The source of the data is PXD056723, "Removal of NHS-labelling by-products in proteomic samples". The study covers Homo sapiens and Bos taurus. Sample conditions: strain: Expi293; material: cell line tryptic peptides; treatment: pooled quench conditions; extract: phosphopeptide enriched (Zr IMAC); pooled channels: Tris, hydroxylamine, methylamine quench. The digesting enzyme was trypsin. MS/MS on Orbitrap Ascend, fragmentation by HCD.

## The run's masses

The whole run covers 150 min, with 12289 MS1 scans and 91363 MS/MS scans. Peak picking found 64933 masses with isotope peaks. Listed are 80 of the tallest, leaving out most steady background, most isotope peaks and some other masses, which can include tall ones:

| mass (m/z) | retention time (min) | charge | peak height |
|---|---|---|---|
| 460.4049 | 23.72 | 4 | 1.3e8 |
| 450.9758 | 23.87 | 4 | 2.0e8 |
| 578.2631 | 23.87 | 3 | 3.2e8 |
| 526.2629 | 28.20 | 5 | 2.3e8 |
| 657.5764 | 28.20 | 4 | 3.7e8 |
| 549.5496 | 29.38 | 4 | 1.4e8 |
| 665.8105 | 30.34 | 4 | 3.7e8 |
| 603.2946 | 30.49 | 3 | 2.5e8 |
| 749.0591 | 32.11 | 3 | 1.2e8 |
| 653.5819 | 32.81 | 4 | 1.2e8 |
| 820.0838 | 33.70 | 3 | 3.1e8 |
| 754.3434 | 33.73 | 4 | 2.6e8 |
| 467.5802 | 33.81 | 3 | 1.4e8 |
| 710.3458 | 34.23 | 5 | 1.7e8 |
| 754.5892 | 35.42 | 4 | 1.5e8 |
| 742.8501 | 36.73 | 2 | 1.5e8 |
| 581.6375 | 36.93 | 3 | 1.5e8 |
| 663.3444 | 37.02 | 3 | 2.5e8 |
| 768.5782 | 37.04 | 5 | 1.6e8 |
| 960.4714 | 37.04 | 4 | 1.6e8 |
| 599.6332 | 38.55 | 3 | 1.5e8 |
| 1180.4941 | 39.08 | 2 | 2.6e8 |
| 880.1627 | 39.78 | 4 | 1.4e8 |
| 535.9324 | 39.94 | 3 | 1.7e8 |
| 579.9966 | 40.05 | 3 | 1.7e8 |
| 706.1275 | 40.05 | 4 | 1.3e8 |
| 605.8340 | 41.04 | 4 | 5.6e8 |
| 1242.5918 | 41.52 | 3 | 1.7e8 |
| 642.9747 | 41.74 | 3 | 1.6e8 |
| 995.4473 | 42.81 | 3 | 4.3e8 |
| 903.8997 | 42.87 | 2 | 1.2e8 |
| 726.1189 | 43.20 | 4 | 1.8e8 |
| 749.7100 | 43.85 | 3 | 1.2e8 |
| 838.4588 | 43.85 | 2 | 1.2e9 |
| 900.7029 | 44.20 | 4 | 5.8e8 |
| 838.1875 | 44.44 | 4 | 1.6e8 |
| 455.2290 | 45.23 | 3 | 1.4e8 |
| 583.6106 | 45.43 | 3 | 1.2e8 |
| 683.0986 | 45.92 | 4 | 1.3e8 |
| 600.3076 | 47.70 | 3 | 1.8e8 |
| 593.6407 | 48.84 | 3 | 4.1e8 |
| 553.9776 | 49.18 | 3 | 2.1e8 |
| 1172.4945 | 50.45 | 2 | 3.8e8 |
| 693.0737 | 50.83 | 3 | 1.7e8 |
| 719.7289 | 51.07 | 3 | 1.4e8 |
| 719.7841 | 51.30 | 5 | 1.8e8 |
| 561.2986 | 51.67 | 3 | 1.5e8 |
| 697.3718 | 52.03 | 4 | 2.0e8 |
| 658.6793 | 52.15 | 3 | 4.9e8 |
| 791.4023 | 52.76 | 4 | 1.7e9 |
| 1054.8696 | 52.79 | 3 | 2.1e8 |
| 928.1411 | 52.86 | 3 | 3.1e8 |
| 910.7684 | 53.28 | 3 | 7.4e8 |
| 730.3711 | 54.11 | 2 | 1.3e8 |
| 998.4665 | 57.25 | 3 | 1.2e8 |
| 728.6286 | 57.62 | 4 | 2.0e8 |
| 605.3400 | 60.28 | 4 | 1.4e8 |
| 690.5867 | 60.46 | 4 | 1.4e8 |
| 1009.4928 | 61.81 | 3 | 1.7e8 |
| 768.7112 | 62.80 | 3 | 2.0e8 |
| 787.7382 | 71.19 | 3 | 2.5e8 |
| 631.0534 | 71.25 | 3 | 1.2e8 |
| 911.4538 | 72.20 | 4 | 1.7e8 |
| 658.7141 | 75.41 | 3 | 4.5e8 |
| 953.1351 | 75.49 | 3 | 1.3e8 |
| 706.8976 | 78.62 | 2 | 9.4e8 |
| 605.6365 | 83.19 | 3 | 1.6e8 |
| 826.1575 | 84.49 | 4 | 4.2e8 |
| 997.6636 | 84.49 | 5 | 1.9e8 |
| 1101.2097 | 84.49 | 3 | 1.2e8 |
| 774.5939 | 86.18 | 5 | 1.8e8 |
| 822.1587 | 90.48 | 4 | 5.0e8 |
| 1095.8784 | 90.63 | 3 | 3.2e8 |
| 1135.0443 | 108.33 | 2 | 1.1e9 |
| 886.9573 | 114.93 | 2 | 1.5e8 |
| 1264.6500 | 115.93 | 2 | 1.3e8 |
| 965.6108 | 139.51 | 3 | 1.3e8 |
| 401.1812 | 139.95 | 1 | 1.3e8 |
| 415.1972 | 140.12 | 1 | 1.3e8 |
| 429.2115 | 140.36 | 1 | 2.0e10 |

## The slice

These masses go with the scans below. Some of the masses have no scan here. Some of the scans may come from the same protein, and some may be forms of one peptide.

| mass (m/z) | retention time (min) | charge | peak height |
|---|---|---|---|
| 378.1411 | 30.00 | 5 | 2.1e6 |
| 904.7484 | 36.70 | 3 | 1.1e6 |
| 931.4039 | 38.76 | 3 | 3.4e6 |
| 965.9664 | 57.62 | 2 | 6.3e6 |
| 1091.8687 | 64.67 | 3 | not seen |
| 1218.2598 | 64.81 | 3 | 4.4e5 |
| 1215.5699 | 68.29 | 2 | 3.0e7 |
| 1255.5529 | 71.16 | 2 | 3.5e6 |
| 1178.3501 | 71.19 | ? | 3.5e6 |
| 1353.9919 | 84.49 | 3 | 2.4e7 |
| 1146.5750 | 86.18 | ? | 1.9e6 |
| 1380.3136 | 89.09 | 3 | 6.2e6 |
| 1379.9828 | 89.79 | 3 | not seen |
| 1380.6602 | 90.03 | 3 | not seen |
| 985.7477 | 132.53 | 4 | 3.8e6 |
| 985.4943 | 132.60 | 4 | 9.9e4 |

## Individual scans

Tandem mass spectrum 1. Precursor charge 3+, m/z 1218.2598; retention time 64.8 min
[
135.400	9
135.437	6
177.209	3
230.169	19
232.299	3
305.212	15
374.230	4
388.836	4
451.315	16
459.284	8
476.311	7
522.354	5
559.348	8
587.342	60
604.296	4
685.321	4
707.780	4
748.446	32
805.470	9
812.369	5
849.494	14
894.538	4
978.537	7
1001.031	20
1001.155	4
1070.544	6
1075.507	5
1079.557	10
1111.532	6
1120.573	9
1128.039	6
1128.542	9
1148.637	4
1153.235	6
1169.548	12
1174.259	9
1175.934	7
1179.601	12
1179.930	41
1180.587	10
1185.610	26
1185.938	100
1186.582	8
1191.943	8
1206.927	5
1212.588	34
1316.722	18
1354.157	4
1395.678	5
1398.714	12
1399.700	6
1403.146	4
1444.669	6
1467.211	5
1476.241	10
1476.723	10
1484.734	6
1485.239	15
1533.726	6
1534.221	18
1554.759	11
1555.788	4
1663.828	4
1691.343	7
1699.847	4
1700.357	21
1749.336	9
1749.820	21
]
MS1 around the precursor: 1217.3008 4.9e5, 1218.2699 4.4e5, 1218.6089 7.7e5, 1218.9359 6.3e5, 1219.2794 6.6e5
Matches:
#1 [TMTpro]-PGQPPLSQSSDSS[Phospho]PTRNSEPAGLETPEAK[TMTpro]: likely
#2 [TMTpro]-PGQPPLSQSSDS[Phospho]SPTRNSEPAGLETPEAK[TMTpro]: long shot
Assigned peaks (first sequence): p-H3PO4+++ isotope = 1185.94; b3 = 587.34; p-NH3+++ = 1212.59; y4 = 748.45; p-H3PO4+++ = 1185.61; y16++ = 1001.03; y10 = 1316.72; y26++ isotope = 1534.22; y1 = 451.32; y26-H3PO4++ isotope = 1485.24; intact tag = 305.21; y5 = 849.49; b11 = 1398.71; b13-H3PO4 = 1554.76; y18++ isotope = 1128.54; b2 = 459.28; a3 = 559.35; y6 = 978.54; y26-H3PO4++ = 1484.73; y18++ = 1128.04; y26++ = 1533.73; b25-NH3++ = 1444.67; y17-H2O++ = 1075.51; y2 = 522.35; y8 = 1148.64; b6 = 894.54; internal PTRNSE = 685.32

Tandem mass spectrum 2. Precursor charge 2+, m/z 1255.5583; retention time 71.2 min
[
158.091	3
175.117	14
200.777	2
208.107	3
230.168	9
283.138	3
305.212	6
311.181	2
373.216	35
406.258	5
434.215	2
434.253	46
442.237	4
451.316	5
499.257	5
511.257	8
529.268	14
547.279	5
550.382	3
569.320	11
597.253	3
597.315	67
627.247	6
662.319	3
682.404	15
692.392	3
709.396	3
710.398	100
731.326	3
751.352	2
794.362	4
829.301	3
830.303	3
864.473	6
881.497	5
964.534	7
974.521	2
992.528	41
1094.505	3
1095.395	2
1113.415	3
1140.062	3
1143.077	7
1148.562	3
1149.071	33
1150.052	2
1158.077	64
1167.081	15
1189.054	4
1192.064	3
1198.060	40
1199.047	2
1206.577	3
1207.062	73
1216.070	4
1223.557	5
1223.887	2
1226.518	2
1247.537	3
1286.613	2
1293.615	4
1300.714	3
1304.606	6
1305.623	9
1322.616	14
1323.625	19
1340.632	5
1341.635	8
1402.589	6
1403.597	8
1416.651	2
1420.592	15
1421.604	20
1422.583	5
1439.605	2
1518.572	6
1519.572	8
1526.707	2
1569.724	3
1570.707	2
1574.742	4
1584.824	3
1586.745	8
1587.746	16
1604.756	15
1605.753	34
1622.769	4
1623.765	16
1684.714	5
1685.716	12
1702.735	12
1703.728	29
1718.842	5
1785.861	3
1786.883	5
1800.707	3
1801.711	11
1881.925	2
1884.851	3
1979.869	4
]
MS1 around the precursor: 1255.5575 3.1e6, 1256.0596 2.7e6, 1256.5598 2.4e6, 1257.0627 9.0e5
Matches:
#1 [TMTpro]-EYIPGQPPLS[Phospho]QSSDSS[Phospho]PTR: toss-up
#2 [TMTpro]-EYIPGQPPLSQS[Phospho]SDSS[Phospho]PTR: toss-up
Assigned peaks (first sequence): b3 = 710.40; b2 = 597.32; b1 = 434.25; b6 = 992.53; y3 = 373.22; y13-H3PO4 isotope = 1421.60; a3 = 682.40; y13-H3PO4 = 1420.59; y1 = 175.12; y5-H3PO4 = 529.27; y16-H3PO4 = 1702.74; a2 = 569.32; y13 isotope = 1519.57; a6 = 964.53; b5 = 864.47; intact tag = 305.21; y5 = 627.25; y13 = 1518.57; a1 = 406.26; y4-H3PO4 = 442.24; y7-H3PO4 = 731.33; internal PGQ = 283.14; y7 isotope = 830.30; y10-H3PO4 = 1113.42; y7 = 829.30; y1-NH3 = 158.09; b3-H2O = 692.39; y16 = 1800.71; b6-H2O = 974.52

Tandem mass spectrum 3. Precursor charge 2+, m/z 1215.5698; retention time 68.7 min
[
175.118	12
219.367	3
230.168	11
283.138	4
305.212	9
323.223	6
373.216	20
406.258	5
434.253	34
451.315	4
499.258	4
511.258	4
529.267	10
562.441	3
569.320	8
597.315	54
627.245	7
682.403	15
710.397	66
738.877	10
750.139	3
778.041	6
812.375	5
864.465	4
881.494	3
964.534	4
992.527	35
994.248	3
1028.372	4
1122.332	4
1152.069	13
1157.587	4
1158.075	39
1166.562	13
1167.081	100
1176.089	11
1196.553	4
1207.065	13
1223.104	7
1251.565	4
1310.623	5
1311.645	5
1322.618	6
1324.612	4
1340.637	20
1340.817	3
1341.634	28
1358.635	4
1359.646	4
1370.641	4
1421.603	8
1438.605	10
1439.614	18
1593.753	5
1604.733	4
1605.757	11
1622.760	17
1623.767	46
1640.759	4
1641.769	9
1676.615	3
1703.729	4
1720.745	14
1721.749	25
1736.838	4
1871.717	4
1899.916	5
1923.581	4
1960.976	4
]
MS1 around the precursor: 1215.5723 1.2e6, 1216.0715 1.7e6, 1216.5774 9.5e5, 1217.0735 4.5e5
Matches:
#1 [TMTpro]-EYIPGQPPLSQSSDSS[Phospho]PTR: likely
#2 [TMTpro]-EYIPGQPPLSQSSDS[Phospho]SPTR: long shot
Assigned peaks (first sequence): b3 = 710.40; b2 = 597.32; b6 = 992.53; b1 = 434.25; y13-H3PO4 isotope = 1341.63; y16 isotope = 1721.75; y13-H3PO4 = 1340.64; y3 = 373.22; y13 isotope = 1439.61; y16-H3PO4 = 1622.76; a3 = 682.40; y16 = 1720.75; p-NH3++ = 1207.07; y1 = 175.12; y13 = 1438.61; y5-H3PO4 = 529.27; intact tag = 305.21; a2 = 569.32; y5 = 627.25; a1 = 406.26; b5 = 864.47; internal PGQ = 283.14; a6 = 964.53

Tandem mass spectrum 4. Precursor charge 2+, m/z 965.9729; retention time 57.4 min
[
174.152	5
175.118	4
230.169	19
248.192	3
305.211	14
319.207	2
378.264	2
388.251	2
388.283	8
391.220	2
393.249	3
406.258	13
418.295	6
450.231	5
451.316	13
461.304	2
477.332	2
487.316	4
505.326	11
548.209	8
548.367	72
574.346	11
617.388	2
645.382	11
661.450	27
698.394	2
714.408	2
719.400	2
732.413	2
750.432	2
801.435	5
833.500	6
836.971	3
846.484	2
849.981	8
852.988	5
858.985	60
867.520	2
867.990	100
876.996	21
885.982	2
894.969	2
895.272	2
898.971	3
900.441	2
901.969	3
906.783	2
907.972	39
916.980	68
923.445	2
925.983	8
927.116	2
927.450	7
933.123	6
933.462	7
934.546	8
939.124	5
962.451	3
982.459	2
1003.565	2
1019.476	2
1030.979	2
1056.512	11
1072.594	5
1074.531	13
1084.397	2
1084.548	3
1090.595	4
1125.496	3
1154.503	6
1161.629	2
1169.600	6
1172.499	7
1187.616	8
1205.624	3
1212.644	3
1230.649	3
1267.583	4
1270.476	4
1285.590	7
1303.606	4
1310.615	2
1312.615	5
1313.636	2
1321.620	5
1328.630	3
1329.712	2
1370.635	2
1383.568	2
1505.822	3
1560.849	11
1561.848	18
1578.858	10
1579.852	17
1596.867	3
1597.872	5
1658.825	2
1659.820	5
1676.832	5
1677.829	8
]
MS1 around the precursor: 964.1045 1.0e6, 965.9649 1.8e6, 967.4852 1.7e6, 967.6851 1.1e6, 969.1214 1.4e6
Matches:
#1 [TMTpro]-TVS[Phospho]ASS[Phospho]TGDLPK[TMTpro]: very likely
Assigned peaks: y2 = 548.37; p-H3PO4++ = 916.98; y3 = 661.45; intact tag = 305.21; b1 = 406.26; y1 = 451.32; b2 = 505.33; b3-H3PO4 = 574.35; b4-H3PO4 = 645.38; y6 = 934.55; b9-H3PO4 = 1172.50; b10-H3PO4 = 1285.59; y5 = 833.50; y8-H3PO4 = 1090.60; b2-H2O = 487.32; b9 = 1270.48; y10-H3PO4 = 1328.63; a1 = 378.26; b5-H3PO4 = 732.41; b10 = 1383.57; y9-H3PO4 = 1161.63; y7-H3PO4 = 1003.57; a2 = 477.33

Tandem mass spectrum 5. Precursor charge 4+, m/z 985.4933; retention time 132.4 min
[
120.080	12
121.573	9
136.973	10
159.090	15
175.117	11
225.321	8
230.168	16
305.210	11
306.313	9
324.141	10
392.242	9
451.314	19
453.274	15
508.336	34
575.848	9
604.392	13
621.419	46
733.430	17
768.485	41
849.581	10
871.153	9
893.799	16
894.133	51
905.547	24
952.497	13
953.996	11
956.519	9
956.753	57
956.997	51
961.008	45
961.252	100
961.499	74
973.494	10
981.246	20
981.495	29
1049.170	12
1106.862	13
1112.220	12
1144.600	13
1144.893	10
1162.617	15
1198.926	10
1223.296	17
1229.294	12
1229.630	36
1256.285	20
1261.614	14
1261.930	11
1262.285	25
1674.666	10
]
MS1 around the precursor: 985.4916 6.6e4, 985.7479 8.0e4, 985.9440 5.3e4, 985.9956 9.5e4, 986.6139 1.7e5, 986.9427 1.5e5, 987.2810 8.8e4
Matches:
#1 [TMTpro]-SLVES[Phospho]VSSSPNK[TMTpro]ESNEEEQVWHFLGK[TMTpro]: toss-up
#2 [TMTpro]-SLVESVSSS[Phospho]PNK[TMTpro]ESNEEEQVWHFLGK[TMTpro]: long shot
#3 [TMTpro]-SLVESVS[Phospho]SSPNK[TMTpro]ESNEEEQVWHFLGK[TMTpro]: long shot
#4 [TMTpro]-SLVESVSS[Phospho]SPNK[TMTpro]ESNEEEQVWHFLGK[TMTpro]: long shot
Assigned peaks (first sequence): p-H3PO4++++ isotope = 961.25; p-H3PO4++++ 2nd isotope = 961.50; y17+++ isotope = 894.13; y3 = 621.42; p-H3PO4++++ = 961.01; y4 = 768.49; y2 = 508.34; b6-H2O = 981.50; y5 = 905.55; p-NH3++++ = 981.25; y1 = 451.31; b4 = 733.43; y17+++ = 893.80; W immonium = 159.09; y5++ = 453.27; b9-H3PO4 = 1162.62; b3 = 604.39; b23+++ = 1106.86; b12++ = 952.50; F immonium = 120.08; intact tag = 305.21; b1 = 392.24

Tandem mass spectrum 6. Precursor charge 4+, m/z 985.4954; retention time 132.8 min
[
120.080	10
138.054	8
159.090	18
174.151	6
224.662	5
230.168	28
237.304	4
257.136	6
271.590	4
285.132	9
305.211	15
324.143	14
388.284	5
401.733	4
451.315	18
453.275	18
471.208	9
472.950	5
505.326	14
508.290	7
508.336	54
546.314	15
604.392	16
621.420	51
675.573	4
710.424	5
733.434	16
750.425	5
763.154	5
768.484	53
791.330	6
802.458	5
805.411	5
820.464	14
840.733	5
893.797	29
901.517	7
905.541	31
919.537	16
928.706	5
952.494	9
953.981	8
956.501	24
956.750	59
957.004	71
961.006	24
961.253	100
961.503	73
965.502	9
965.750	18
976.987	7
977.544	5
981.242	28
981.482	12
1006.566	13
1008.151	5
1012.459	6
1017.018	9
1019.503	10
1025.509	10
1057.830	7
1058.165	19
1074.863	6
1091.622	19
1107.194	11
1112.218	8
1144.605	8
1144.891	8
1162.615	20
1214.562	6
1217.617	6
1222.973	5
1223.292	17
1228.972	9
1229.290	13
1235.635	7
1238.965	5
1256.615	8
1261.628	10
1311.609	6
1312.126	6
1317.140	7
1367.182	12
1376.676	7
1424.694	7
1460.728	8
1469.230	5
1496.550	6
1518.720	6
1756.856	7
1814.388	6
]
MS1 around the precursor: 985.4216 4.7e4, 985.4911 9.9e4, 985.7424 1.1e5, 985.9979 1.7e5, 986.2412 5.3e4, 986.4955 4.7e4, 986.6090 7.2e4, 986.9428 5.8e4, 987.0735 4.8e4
Matches:
#1 [TMTpro]-SLVESVSSS[Phospho]PNK[TMTpro]ESNEEEQVWHFLGK[TMTpro]: likely
#2 [TMTpro]-SLVESVSS[Phospho]SPNK[TMTpro]ESNEEEQVWHFLGK[TMTpro]: long shot
Assigned peaks (first sequence): p-H3PO4++++ isotope = 961.25; p-H3PO4++++ 2nd isotope = 961.50; y2 = 508.34; y4 = 768.48; y3 = 621.42; y5 = 905.54; y17+++ = 893.80; p-NH3++++ = 981.24; p-H3PO4++++ = 961.01; b9-H3PO4 = 1162.62; y6 = 1091.62; b22+++ isotope = 1058.17; W immonium = 159.09; y1 = 451.32; y5++ = 453.28; b3 = 604.39; b4 = 733.43; b6 = 919.54; intact tag = 305.21; y6++ = 546.31; b2 = 505.33; b5 = 820.46; b7 = 1006.57; F immonium = 120.08; b13++ = 1017.02; internal WHF = 471.21; b12++ = 952.49; y13++ = 953.98; b22+++ = 1057.83; b6-H2O = 901.52; b5-H2O = 802.46

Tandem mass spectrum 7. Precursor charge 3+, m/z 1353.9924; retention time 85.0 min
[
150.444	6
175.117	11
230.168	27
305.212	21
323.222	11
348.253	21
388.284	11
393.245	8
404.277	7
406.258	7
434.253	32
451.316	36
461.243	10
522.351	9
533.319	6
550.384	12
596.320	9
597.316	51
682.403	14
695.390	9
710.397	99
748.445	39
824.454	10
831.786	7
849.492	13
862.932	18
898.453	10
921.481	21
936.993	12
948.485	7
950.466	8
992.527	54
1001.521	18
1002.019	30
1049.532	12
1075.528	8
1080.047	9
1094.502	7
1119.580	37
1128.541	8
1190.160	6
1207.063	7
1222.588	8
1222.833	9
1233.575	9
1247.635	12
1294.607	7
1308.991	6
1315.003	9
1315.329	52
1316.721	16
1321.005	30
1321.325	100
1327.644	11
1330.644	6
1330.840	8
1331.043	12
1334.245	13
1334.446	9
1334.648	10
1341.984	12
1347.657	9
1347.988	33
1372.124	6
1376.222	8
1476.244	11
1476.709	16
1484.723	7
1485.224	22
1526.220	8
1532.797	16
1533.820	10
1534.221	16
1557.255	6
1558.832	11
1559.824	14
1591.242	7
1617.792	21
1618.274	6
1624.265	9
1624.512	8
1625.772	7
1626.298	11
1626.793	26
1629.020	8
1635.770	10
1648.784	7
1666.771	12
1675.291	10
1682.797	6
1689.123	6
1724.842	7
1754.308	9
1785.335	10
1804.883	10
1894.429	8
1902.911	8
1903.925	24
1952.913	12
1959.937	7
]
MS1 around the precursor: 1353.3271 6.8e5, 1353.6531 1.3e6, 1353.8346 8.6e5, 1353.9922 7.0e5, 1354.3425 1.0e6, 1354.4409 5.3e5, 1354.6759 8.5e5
Matches:
#1 [TMTpro]-EYIPGQPPLS[Phospho]QSSDSSPTRN[Deamidated]SEPAGLETPEAK[TMTpro] picked at isotope +1: likely
Assigned peaks: b3 = 710.40; b6 = 992.53; b2 = 597.32; y4 = 748.45; y1 = 451.32; p-NH3+++ = 1347.99; b1 = 434.25; y16++ isotope = 1002.02; p-H3PO4+++ = 1321.01; y29-H3PO4++ isotope = 1626.79; y26-H3PO4++ = 1485.22; intact tag = 305.21; y16++ = 1001.52; y26++ = 1534.22; y12 = 1532.80; y10 = 1316.72; a3 = 682.40; y5 = 849.49; y29-NH3++ = 1666.77; y29-H3PO4++ = 1626.30; y29++ = 1675.29; y2 = 522.35; p-H2O+++ = 1347.66; a1 = 406.26; b16-H3PO4 = 1959.94; b22++ = 1372.12

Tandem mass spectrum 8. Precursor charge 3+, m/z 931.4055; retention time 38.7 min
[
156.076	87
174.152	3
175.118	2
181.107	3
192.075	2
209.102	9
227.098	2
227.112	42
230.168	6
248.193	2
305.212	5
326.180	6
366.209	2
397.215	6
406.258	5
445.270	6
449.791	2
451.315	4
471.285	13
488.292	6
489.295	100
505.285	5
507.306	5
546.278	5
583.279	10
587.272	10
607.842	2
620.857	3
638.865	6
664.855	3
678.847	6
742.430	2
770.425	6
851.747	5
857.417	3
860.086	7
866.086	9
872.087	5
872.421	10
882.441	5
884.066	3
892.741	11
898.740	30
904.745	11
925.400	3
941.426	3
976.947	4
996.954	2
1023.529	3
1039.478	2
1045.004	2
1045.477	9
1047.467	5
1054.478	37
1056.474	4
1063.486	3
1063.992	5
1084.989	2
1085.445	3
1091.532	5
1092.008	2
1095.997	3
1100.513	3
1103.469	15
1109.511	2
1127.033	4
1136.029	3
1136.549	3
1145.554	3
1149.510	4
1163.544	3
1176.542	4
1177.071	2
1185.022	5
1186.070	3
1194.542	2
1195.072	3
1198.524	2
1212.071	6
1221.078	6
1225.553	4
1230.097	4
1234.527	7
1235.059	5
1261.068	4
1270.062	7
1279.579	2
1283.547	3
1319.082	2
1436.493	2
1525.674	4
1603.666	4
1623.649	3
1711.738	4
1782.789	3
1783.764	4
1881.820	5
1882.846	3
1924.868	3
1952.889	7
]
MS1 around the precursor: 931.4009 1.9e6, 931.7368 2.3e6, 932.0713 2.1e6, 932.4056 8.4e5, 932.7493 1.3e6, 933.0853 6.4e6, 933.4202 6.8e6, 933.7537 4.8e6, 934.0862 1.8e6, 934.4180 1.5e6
Matches:
#1 [TMTpro]-TT[Phospho]PPPGRPPAPSS[Phospho]EEEDGEAVAH: likely
#2 [TMTpro]-TT[Phospho]PPPGRPPAPS[Phospho]SEEEDGEAVAH: long shot
Assigned peaks (first sequence): b2-H3PO4 = 489.30; y1 = 156.08; y2 = 227.11; y21-H3PO4++ = 1054.48; p-H3PO4+++ = 898.74; y21++ = 1103.47; y6 = 583.28; b2 = 587.27; y2-H2O = 209.10; b10++ = 678.85; y4 = 397.22; y3 = 326.18; b20-H3PO4++ = 1185.02; b1 = 406.26; b7++ = 546.28; internal PPPGR = 505.29; intact tag = 305.21; y16-H3PO4 = 1603.67; b19-H3PO4++ = 1149.51; b17-H3PO4++ = 1056.47; p-H2O+++ = 925.40; b21++ = 1283.55; b18-H3PO4++ = 1084.99

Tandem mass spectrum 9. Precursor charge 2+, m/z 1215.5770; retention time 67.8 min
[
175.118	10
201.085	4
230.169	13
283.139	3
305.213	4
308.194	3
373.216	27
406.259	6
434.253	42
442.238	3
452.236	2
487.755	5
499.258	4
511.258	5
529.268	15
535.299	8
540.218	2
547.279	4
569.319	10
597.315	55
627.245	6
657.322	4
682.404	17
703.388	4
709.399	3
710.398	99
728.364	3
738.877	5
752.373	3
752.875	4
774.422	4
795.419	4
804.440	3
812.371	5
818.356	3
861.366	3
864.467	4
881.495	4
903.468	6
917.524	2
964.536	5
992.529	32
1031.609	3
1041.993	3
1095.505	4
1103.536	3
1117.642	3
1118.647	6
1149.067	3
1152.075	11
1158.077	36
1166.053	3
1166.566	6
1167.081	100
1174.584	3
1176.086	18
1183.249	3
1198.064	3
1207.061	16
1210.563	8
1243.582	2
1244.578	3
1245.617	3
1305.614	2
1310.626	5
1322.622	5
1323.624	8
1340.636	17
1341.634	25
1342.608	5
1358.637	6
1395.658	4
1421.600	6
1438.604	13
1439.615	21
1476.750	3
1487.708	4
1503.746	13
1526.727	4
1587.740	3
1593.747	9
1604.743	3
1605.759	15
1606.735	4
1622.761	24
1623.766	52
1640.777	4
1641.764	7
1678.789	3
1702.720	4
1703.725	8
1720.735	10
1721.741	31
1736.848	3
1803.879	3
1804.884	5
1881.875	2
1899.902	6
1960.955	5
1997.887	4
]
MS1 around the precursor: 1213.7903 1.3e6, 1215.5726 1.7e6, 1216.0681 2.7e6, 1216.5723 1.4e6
Matches:
#1 [TMTpro]-EYIPGQPPLSQSSDSS[Phospho]PTR: very likely
Assigned peaks: b3 = 710.40; b2 = 597.32; b1 = 434.25; b6 = 992.53; y3 = 373.22; y13-H3PO4 isotope = 1341.63; y16-H3PO4 = 1622.76; y13 isotope = 1439.62; a3 = 682.40; y13-H3PO4 = 1340.64; p-NH3++ = 1207.06; y5-H3PO4 = 529.27; y13 = 1438.60; y16 = 1720.74; y1 = 175.12; a2 = 569.32; y16-NH3 = 1703.73; a1 = 406.26; y5 = 627.25; a6 = 964.54; b14 isotope = 1804.88; y16-H2O = 1702.72; intact tag = 305.21; b5 = 864.47; y8-H3PO4 = 818.36; y12-H3PO4 isotope = 1244.58; internal PGQ = 283.14; y4-H3PO4 = 442.24; b14 = 1803.88; internal PPL = 308.19; y4 = 540.22; y12-H3PO4 = 1243.58

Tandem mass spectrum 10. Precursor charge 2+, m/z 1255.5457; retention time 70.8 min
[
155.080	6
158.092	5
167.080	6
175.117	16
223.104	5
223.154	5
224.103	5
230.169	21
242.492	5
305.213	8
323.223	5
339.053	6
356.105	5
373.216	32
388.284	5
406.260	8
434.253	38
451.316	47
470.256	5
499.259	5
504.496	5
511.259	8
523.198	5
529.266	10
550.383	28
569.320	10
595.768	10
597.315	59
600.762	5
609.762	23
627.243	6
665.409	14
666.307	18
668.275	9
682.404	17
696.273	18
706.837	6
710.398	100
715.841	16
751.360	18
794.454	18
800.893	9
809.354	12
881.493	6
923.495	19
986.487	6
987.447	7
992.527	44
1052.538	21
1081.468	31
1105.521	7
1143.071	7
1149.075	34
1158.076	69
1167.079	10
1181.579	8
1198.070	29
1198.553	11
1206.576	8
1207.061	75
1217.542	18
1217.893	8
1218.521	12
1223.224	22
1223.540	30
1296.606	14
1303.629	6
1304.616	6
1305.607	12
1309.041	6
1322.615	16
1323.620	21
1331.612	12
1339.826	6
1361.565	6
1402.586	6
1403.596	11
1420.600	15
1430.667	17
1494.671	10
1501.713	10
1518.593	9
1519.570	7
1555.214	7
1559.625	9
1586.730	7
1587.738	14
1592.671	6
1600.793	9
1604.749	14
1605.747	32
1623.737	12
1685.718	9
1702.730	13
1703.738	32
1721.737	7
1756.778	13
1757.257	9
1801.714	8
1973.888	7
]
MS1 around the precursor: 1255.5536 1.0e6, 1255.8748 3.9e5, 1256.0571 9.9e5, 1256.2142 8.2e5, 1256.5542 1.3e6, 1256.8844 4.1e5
Matches:
#1 [TMTpro]-EYIPGQPPLSQSS[Phospho]DSS[Phospho]PTR: long shot
#2 [TMTpro]-EYIPGQPPLS[Phospho]QSSDSS[Phospho]PTR: long shot
#3 [TMTpro]-EYIPGQPPLSQS[Phospho]SDSS[Phospho]PTR: long shot
#4 [TMTpro]-EYIPGQPPLSQSS[Phospho]DS[Phospho]SPTR: long shot
Assigned peaks (first sequence): b3 = 710.40; b2 = 597.32; b6 = 992.53; b1 = 434.25; y3 = 373.22; a3 = 682.40; y1 = 175.12; y13-H3PO4 = 1420.60; y16-H3PO4 = 1702.73; a2 = 569.32; y5-H3PO4 = 529.27; intact tag = 305.21; a1 = 406.26; y5 = 627.24; y1-NH3 = 158.09

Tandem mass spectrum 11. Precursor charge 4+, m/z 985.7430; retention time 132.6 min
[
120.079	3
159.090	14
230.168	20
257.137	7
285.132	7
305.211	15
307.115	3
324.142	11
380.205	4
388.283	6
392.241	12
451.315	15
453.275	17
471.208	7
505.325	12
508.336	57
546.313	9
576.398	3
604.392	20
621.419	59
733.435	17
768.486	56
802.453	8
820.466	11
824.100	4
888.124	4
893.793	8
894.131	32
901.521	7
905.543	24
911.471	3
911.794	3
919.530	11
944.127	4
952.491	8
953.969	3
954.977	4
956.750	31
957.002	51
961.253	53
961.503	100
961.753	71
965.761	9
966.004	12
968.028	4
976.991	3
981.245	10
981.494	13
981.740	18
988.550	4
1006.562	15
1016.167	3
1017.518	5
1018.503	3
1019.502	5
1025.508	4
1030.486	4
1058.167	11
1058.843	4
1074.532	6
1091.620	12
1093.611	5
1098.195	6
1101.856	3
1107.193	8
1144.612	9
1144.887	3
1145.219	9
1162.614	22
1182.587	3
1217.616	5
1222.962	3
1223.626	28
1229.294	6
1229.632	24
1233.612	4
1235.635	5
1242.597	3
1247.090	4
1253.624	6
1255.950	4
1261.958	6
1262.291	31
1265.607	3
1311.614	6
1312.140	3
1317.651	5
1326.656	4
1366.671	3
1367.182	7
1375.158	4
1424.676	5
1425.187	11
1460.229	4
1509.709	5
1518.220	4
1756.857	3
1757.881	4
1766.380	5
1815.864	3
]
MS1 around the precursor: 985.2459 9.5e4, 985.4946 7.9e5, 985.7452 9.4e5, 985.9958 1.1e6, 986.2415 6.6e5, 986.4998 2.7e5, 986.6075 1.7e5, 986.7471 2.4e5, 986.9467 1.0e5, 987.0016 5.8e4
Matches:
#1 [TMTpro]-SLVESVSSS[Phospho]PNK[TMTpro]ESNEEEQVWHFLGK[TMTpro] picked at isotope +1: likely
#2 [TMTpro]-SLVESVSSS[Phospho]PNK[TMTpro]ESN[Deamidated]EEEQVWHFLGK[TMTpro]: long shot
#3 [TMTpro]-SLVESVSSS[Phospho]PN[Deamidated]K[TMTpro]ESNEEEQVWHFLGK[TMTpro]: long shot
#4 [TMTpro]-SLVESVSS[Phospho]SPNK[TMTpro]ESNEEEQVWHFLGK[TMTpro] picked at isotope +1: long shot
Assigned peaks (first sequence): y3 = 621.42; y2 = 508.34; y4 = 768.49; y17+++ isotope = 894.13; y5 = 905.54; b9-H3PO4 = 1162.61; b3 = 604.39; p-NH3++++ 2nd isotope = 981.74; y5++ = 453.28; b4 = 733.44; b7 = 1006.56; y1 = 451.32; intact tag = 305.21; W immonium = 159.09; p-NH3++++ isotope = 981.49; y6 = 1091.62; b2 = 505.33; b1 = 392.24; b5 = 820.47; b6 = 919.53; b20++ isotope = 1425.19; p-NH3++++ = 981.25; y6++ = 546.31; b12++ = 952.49; y17+++ = 893.79; b5-H2O = 802.45; internal WHF = 471.21; b6-H2O = 901.52; b20++ = 1424.68; b7-H2O = 988.55; b13-H3PO4++ = 968.03; y13++ = 953.97; y14++ = 1018.50; a3 = 576.40; F immonium = 120.08

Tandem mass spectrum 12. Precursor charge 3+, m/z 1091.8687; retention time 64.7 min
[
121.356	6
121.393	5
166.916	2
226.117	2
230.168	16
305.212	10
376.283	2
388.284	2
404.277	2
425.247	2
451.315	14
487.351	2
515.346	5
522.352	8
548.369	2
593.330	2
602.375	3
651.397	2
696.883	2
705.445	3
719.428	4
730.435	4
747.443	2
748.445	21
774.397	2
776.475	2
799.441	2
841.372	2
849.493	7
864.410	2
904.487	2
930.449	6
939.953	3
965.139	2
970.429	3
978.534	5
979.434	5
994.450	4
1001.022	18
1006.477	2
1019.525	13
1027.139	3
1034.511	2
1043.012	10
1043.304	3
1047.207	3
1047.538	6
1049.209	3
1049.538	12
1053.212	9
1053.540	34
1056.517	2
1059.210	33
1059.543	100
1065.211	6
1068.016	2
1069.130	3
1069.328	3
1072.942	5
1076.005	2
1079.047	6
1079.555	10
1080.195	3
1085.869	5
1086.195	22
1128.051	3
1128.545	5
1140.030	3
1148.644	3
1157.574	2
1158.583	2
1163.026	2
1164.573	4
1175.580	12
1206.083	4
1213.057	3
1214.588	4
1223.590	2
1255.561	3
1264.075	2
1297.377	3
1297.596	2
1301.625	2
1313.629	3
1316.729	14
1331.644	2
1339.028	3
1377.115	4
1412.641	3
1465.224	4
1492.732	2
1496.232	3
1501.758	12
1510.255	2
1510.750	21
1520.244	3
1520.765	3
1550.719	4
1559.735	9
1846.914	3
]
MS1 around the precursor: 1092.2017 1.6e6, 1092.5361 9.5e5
Matches:
#1 [TMTpro]-PLSQSSDSS[Phospho]PTRNSEPAGLETPEAK[TMTpro]: very likely
#2 [TMTpro]-PLSQSSDS[Phospho]SPTRNSEPAGLETPEAK[TMTpro]: long shot
Assigned peaks (first sequence): p-H3PO4+++ isotope = 1059.54; p-H3PO4+++ = 1059.21; p-NH3+++ = 1086.20; y4 = 748.45; y16++ = 1001.02; y1 = 451.32; y10 = 1316.73; b7 = 1019.53; b9-H3PO4 = 1175.58; y18-H3PO4++ isotope = 1079.56; intact tag = 305.21; b18-H3PO4++ = 1043.01; y2 = 522.35; y5 = 849.49; y18-H3PO4++ = 1079.05; b15-H3PO4++ = 930.45; b15++ = 979.43; y6 = 978.53; p-H2O+++ = 1085.87; b2 = 515.35; b4 = 730.44; b21-H3PO4++ = 1214.59; b15-H2O++ = 970.43; b20++ = 1213.06; y8 = 1148.64; b3 = 602.38; y17-NH3++ = 1076.01; y21-NH3++ = 1264.08; y21-H3PO4++ = 1223.59; internal PAG = 226.12; a2 = 487.35; y3 = 651.40; y5++ = 425.25

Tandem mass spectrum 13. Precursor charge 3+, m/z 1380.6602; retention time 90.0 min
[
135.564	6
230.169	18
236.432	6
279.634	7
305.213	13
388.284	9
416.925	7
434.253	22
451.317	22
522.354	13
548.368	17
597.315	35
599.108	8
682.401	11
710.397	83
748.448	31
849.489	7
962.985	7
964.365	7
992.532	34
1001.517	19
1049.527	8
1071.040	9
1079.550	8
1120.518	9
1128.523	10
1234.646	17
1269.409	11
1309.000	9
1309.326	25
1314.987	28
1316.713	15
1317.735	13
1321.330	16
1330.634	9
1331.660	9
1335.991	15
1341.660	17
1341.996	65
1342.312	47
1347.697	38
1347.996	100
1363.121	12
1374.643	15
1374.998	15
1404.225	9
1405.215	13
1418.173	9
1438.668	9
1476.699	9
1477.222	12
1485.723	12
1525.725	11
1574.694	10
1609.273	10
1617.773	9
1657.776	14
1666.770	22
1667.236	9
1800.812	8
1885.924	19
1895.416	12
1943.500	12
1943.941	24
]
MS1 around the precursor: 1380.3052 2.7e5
Matches:
#1 [TMTpro]-EYIPGQPPLS[Phospho]QSSDSSPTRN[Deamidated]S[Phospho]EPAGLETPEAK[TMTpro] picked at isotope +1: long shot
#2 [TMTpro]-EYIPGQPPLS[Phospho]QSSDSS[Phospho]PTRNSEPAGLETPEAK[TMTpro] picked at isotope +2: long shot
#3 [TMTpro]-EYIPGQPPLSQSSDS[Phospho]S[Phospho]PTRNSEPAGLETPEAK[TMTpro] picked at isotope +2: long shot
Assigned peaks (first sequence): b3 = 710.40; b2 = 597.32; b6 = 992.53; y4 = 748.45; y1 = 451.32; b1 = 434.25; y10 = 1316.71; p-NH3+++ = 1374.64; intact tag = 305.21; y2 = 522.35; b22-H3PO4++ = 1363.12; a3 = 682.40; y18++ = 1128.52; y25-H3PO4++ = 1476.70; y18-H3PO4++ = 1079.55; y5 = 849.49

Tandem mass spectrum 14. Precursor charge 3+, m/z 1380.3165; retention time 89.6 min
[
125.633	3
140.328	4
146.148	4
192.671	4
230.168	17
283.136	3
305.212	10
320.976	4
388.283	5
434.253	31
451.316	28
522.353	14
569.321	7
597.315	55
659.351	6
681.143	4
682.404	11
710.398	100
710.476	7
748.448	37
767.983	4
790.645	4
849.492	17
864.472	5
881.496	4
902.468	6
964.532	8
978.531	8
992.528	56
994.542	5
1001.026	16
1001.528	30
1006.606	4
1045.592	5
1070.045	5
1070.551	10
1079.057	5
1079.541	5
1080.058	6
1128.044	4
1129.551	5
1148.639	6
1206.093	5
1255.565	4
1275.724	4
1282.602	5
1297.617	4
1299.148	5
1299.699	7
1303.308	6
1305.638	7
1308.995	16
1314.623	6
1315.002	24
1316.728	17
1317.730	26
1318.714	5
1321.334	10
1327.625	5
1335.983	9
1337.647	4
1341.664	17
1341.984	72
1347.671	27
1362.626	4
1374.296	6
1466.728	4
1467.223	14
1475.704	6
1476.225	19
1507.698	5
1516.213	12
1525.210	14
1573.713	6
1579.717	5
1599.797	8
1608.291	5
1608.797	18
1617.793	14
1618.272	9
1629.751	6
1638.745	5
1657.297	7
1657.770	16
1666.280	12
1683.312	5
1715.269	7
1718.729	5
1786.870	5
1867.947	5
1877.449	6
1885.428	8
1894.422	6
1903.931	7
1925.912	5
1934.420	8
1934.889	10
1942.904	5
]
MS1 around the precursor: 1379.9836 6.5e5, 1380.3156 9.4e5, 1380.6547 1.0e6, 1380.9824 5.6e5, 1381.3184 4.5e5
Matches:
#1 [TMTpro]-EYIPGQPPLS[Phospho]QSSDSS[Phospho]PTRNSEPAGLETPEAK[TMTpro] picked at isotope +1: long shot
#2 [TMTpro]-EYIPGQPPLSQS[Phospho]SDSS[Phospho]PTRNSEPAGLETPEAK[TMTpro] picked at isotope +1: long shot
#3 [TMTpro]-EYIPGQPPLSQSS[Phospho]DSS[Phospho]PTRNSEPAGLETPEAK[TMTpro] picked at isotope +1: long shot
#4 [TMTpro]-EYIPGQPPLS[Phospho]QSSDS[Phospho]SPTRNSEPAGLETPEAK[TMTpro] picked at isotope +1: long shot
Assigned peaks (first sequence): b3 = 710.40; b6 = 992.53; b2 = 597.32; y4 = 748.45; b1 = 434.25; y16++ isotope = 1001.53; y1 = 451.32; y10 isotope = 1317.73; y10 = 1316.73; y5 = 849.49; y16++ = 1001.03; y2 = 522.35; a3 = 682.40; intact tag = 305.21; a6 = 964.53; y6 = 978.53; a2 = 569.32; y10-NH3 = 1299.70; p-NH3+++ = 1374.30; y8 = 1148.64; y26++ = 1573.71; b5 = 864.47; y18-H3PO4++ = 1079.06; y18++ = 1128.04; b10 = 1466.73; b22-H3PO4++ = 1362.63; internal PGQ = 283.14

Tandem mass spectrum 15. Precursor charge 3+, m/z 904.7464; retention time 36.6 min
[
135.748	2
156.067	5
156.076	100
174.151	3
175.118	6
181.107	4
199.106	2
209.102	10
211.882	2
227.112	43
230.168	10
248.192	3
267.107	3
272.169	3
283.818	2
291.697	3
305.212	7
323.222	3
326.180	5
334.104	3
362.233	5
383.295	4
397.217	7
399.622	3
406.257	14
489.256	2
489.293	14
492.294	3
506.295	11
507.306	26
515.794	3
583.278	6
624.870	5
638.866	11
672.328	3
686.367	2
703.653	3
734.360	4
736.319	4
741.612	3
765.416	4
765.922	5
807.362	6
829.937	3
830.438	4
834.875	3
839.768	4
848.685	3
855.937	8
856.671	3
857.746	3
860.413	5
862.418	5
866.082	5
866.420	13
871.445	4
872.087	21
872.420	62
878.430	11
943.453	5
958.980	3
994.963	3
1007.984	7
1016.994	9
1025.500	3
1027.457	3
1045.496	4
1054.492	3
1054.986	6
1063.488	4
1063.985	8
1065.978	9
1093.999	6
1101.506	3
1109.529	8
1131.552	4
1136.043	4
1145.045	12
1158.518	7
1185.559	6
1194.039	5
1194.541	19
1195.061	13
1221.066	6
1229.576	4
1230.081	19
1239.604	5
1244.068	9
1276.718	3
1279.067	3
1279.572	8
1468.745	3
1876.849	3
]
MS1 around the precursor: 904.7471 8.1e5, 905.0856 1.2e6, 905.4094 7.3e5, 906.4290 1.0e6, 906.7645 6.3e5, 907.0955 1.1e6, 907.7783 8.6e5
Matches:
#1 [TMTpro]-TTPPPGRPPAPSS[Phospho]EEEDGEAVAH: toss-up
#2 [TMTpro]-TTPPPGRPPAPS[Phospho]SEEEDGEAVAH: toss-up
Assigned peaks (first sequence): y1 = 156.08; p-H3PO4+++ isotope = 872.42; y2 = 227.11; b2 = 507.31; p-H3PO4+++ = 872.09; b1 = 406.26; b2-H2O = 489.29; b20-H3PO4++ = 1145.05; b7++ = 506.30; b10++ = 638.87; y2-H2O = 209.10; b19-H3PO4++ = 1109.53; y4 = 397.22; b19++ = 1158.52; intact tag = 305.21; y6 = 583.28; b18++ = 1094.00; b20++ = 1194.04; y3 = 326.18; b13-H3PO4++ isotope = 765.92; b15++ = 943.45; b14-H3PO4++ isotope = 830.44; b13-H3PO4++ = 765.42; b10 = 1276.72; b14-H3PO4++ = 829.94; b16-H3PO4++ = 958.98; internal TP = 199.11

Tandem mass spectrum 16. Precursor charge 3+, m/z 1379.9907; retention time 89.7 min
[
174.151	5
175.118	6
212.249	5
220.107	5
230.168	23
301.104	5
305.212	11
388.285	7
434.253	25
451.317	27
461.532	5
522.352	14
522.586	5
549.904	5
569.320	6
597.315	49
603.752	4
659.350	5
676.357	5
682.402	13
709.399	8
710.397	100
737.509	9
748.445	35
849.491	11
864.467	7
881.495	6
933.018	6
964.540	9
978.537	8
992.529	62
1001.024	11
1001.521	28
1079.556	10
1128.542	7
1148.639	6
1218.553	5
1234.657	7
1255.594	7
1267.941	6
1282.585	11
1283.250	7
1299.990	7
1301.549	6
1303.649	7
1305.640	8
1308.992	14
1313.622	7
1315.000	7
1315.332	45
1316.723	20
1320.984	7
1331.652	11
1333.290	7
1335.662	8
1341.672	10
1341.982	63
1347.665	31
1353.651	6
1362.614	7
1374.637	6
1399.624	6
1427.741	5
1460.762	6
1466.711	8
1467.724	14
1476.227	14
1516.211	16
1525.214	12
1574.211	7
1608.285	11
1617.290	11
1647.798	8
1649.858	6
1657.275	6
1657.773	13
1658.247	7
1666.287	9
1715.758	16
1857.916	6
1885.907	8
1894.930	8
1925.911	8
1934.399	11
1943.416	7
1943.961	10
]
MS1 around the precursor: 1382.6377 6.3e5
Matches:
#1 [TMTpro]-EYIPGQPPLS[Phospho]QSSDSS[Phospho]PTRNSEPAGLETPEAK[TMTpro]: long shot
#2 [TMTpro]-EYIPGQPPLS[Phospho]QS[Phospho]SDSSPTRNSEPAGLETPEAK[TMTpro]: long shot
#3 [TMTpro]-EYIPGQPPLS[Phospho]QSS[Phospho]DSSPTRNSEPAGLETPEAK[TMTpro]: long shot
#4 [TMTpro]-EYIPGQPPLS[Phospho]QSSDS[Phospho]SPTRNSEPAGLETPEAK[TMTpro]: long shot
Assigned peaks (first sequence): b3 = 710.40; b6 = 992.53; b2 = 597.32; y4 = 748.45; y1 = 451.32; b1 = 434.25; y10 = 1316.72; y2 = 522.35; b10 isotope = 1467.72; a3 = 682.40; intact tag = 305.21; y16++ = 1001.02; y5 = 849.49; a6 = 964.54; b10 = 1466.71; y6 = 978.54; b22-H3PO4++ = 1362.61; b5 = 864.47; y8 = 1148.64; a2 = 569.32

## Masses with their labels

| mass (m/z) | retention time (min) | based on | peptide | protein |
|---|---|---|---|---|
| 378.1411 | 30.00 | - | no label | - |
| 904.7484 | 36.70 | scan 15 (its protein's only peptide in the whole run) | [TMTpro]-TTPPPGRPPAPSS[Phospho]EEEDGEAVAH (site uncertain) | LRATD2 (rests on one peptide) |
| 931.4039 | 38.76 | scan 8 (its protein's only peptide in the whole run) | [TMTpro]-TT[Phospho]PPPGRPPAPSS[Phospho]EEEDGEAVAH (site uncertain) | LRATD2 (rests on one peptide) |
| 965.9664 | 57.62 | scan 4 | [TMTpro]-TVS[Phospho]ASS[Phospho]TGDLPK[TMTpro] | SRPK2 |
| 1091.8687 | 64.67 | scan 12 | [TMTpro]-PLSQSSDSS[Phospho]PTRNSEPAGLETPEAK[TMTpro] (site uncertain) | EPRS1 |
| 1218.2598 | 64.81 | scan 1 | [TMTpro]-PGQPPLSQSSDSS[Phospho]PTRNSEPAGLETPEAK[TMTpro] (site uncertain) | EPRS1 |
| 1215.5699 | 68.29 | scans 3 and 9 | [TMTpro]-EYIPGQPPLSQSSDSS[Phospho]PTR | EPRS1 |
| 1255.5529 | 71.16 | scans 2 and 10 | [TMTpro]-EYIPGQPPLS[Phospho]QSSDSS[Phospho]PTR (site uncertain) | EPRS1 |
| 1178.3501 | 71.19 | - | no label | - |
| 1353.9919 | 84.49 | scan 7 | [TMTpro]-EYIPGQPPLS[Phospho]QSSDSSPTRN[Deamidated]SEPAGLETPEAK[TMTpro] picked at isotope +1 (uncertain) | EPRS1, if the peptide is right |
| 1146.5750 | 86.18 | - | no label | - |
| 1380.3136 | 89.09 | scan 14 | [TMTpro]-EYIPGQPPLS[Phospho]QSSDSS[Phospho]PTRNSEPAGLETPEAK[TMTpro] picked at isotope +1 (site uncertain) | EPRS1 |
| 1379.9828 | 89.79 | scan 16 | [TMTpro]-EYIPGQPPLS[Phospho]QSSDSS[Phospho]PTRNSEPAGLETPEAK[TMTpro] (only a guess) | EPRS1, if the peptide is right |
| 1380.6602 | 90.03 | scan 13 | [TMTpro]-EYIPGQPPLS[Phospho]QSSDSSPTRN[Deamidated]S[Phospho]EPAGLETPEAK[TMTpro] picked at isotope +1 (only a guess) | EPRS1, if the peptide is right |
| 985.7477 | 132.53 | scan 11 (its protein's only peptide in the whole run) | [TMTpro]-SLVESVSSS[Phospho]PNK[TMTpro]ESNEEEQVWHFLGK[TMTpro] picked at isotope +1 (modification uncertain) | PPA2 (rests on one peptide) |
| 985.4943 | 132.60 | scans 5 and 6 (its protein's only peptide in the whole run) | [TMTpro]-SLVESVSSS[Phospho]PNK[TMTpro]ESNEEEQVWHFLGK[TMTpro] (site uncertain) | PPA2 (rests on one peptide) |

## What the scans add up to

- Scans 1, 2, 3, 9, 12 and 14: 4 peptides of Bifunctional glutamate/proline--tRNA ligase (EPRS1, P07814). These scans cover residues 871-902 of its 1512 residues. Scans 7, 10, 13 and 16 may belong here too.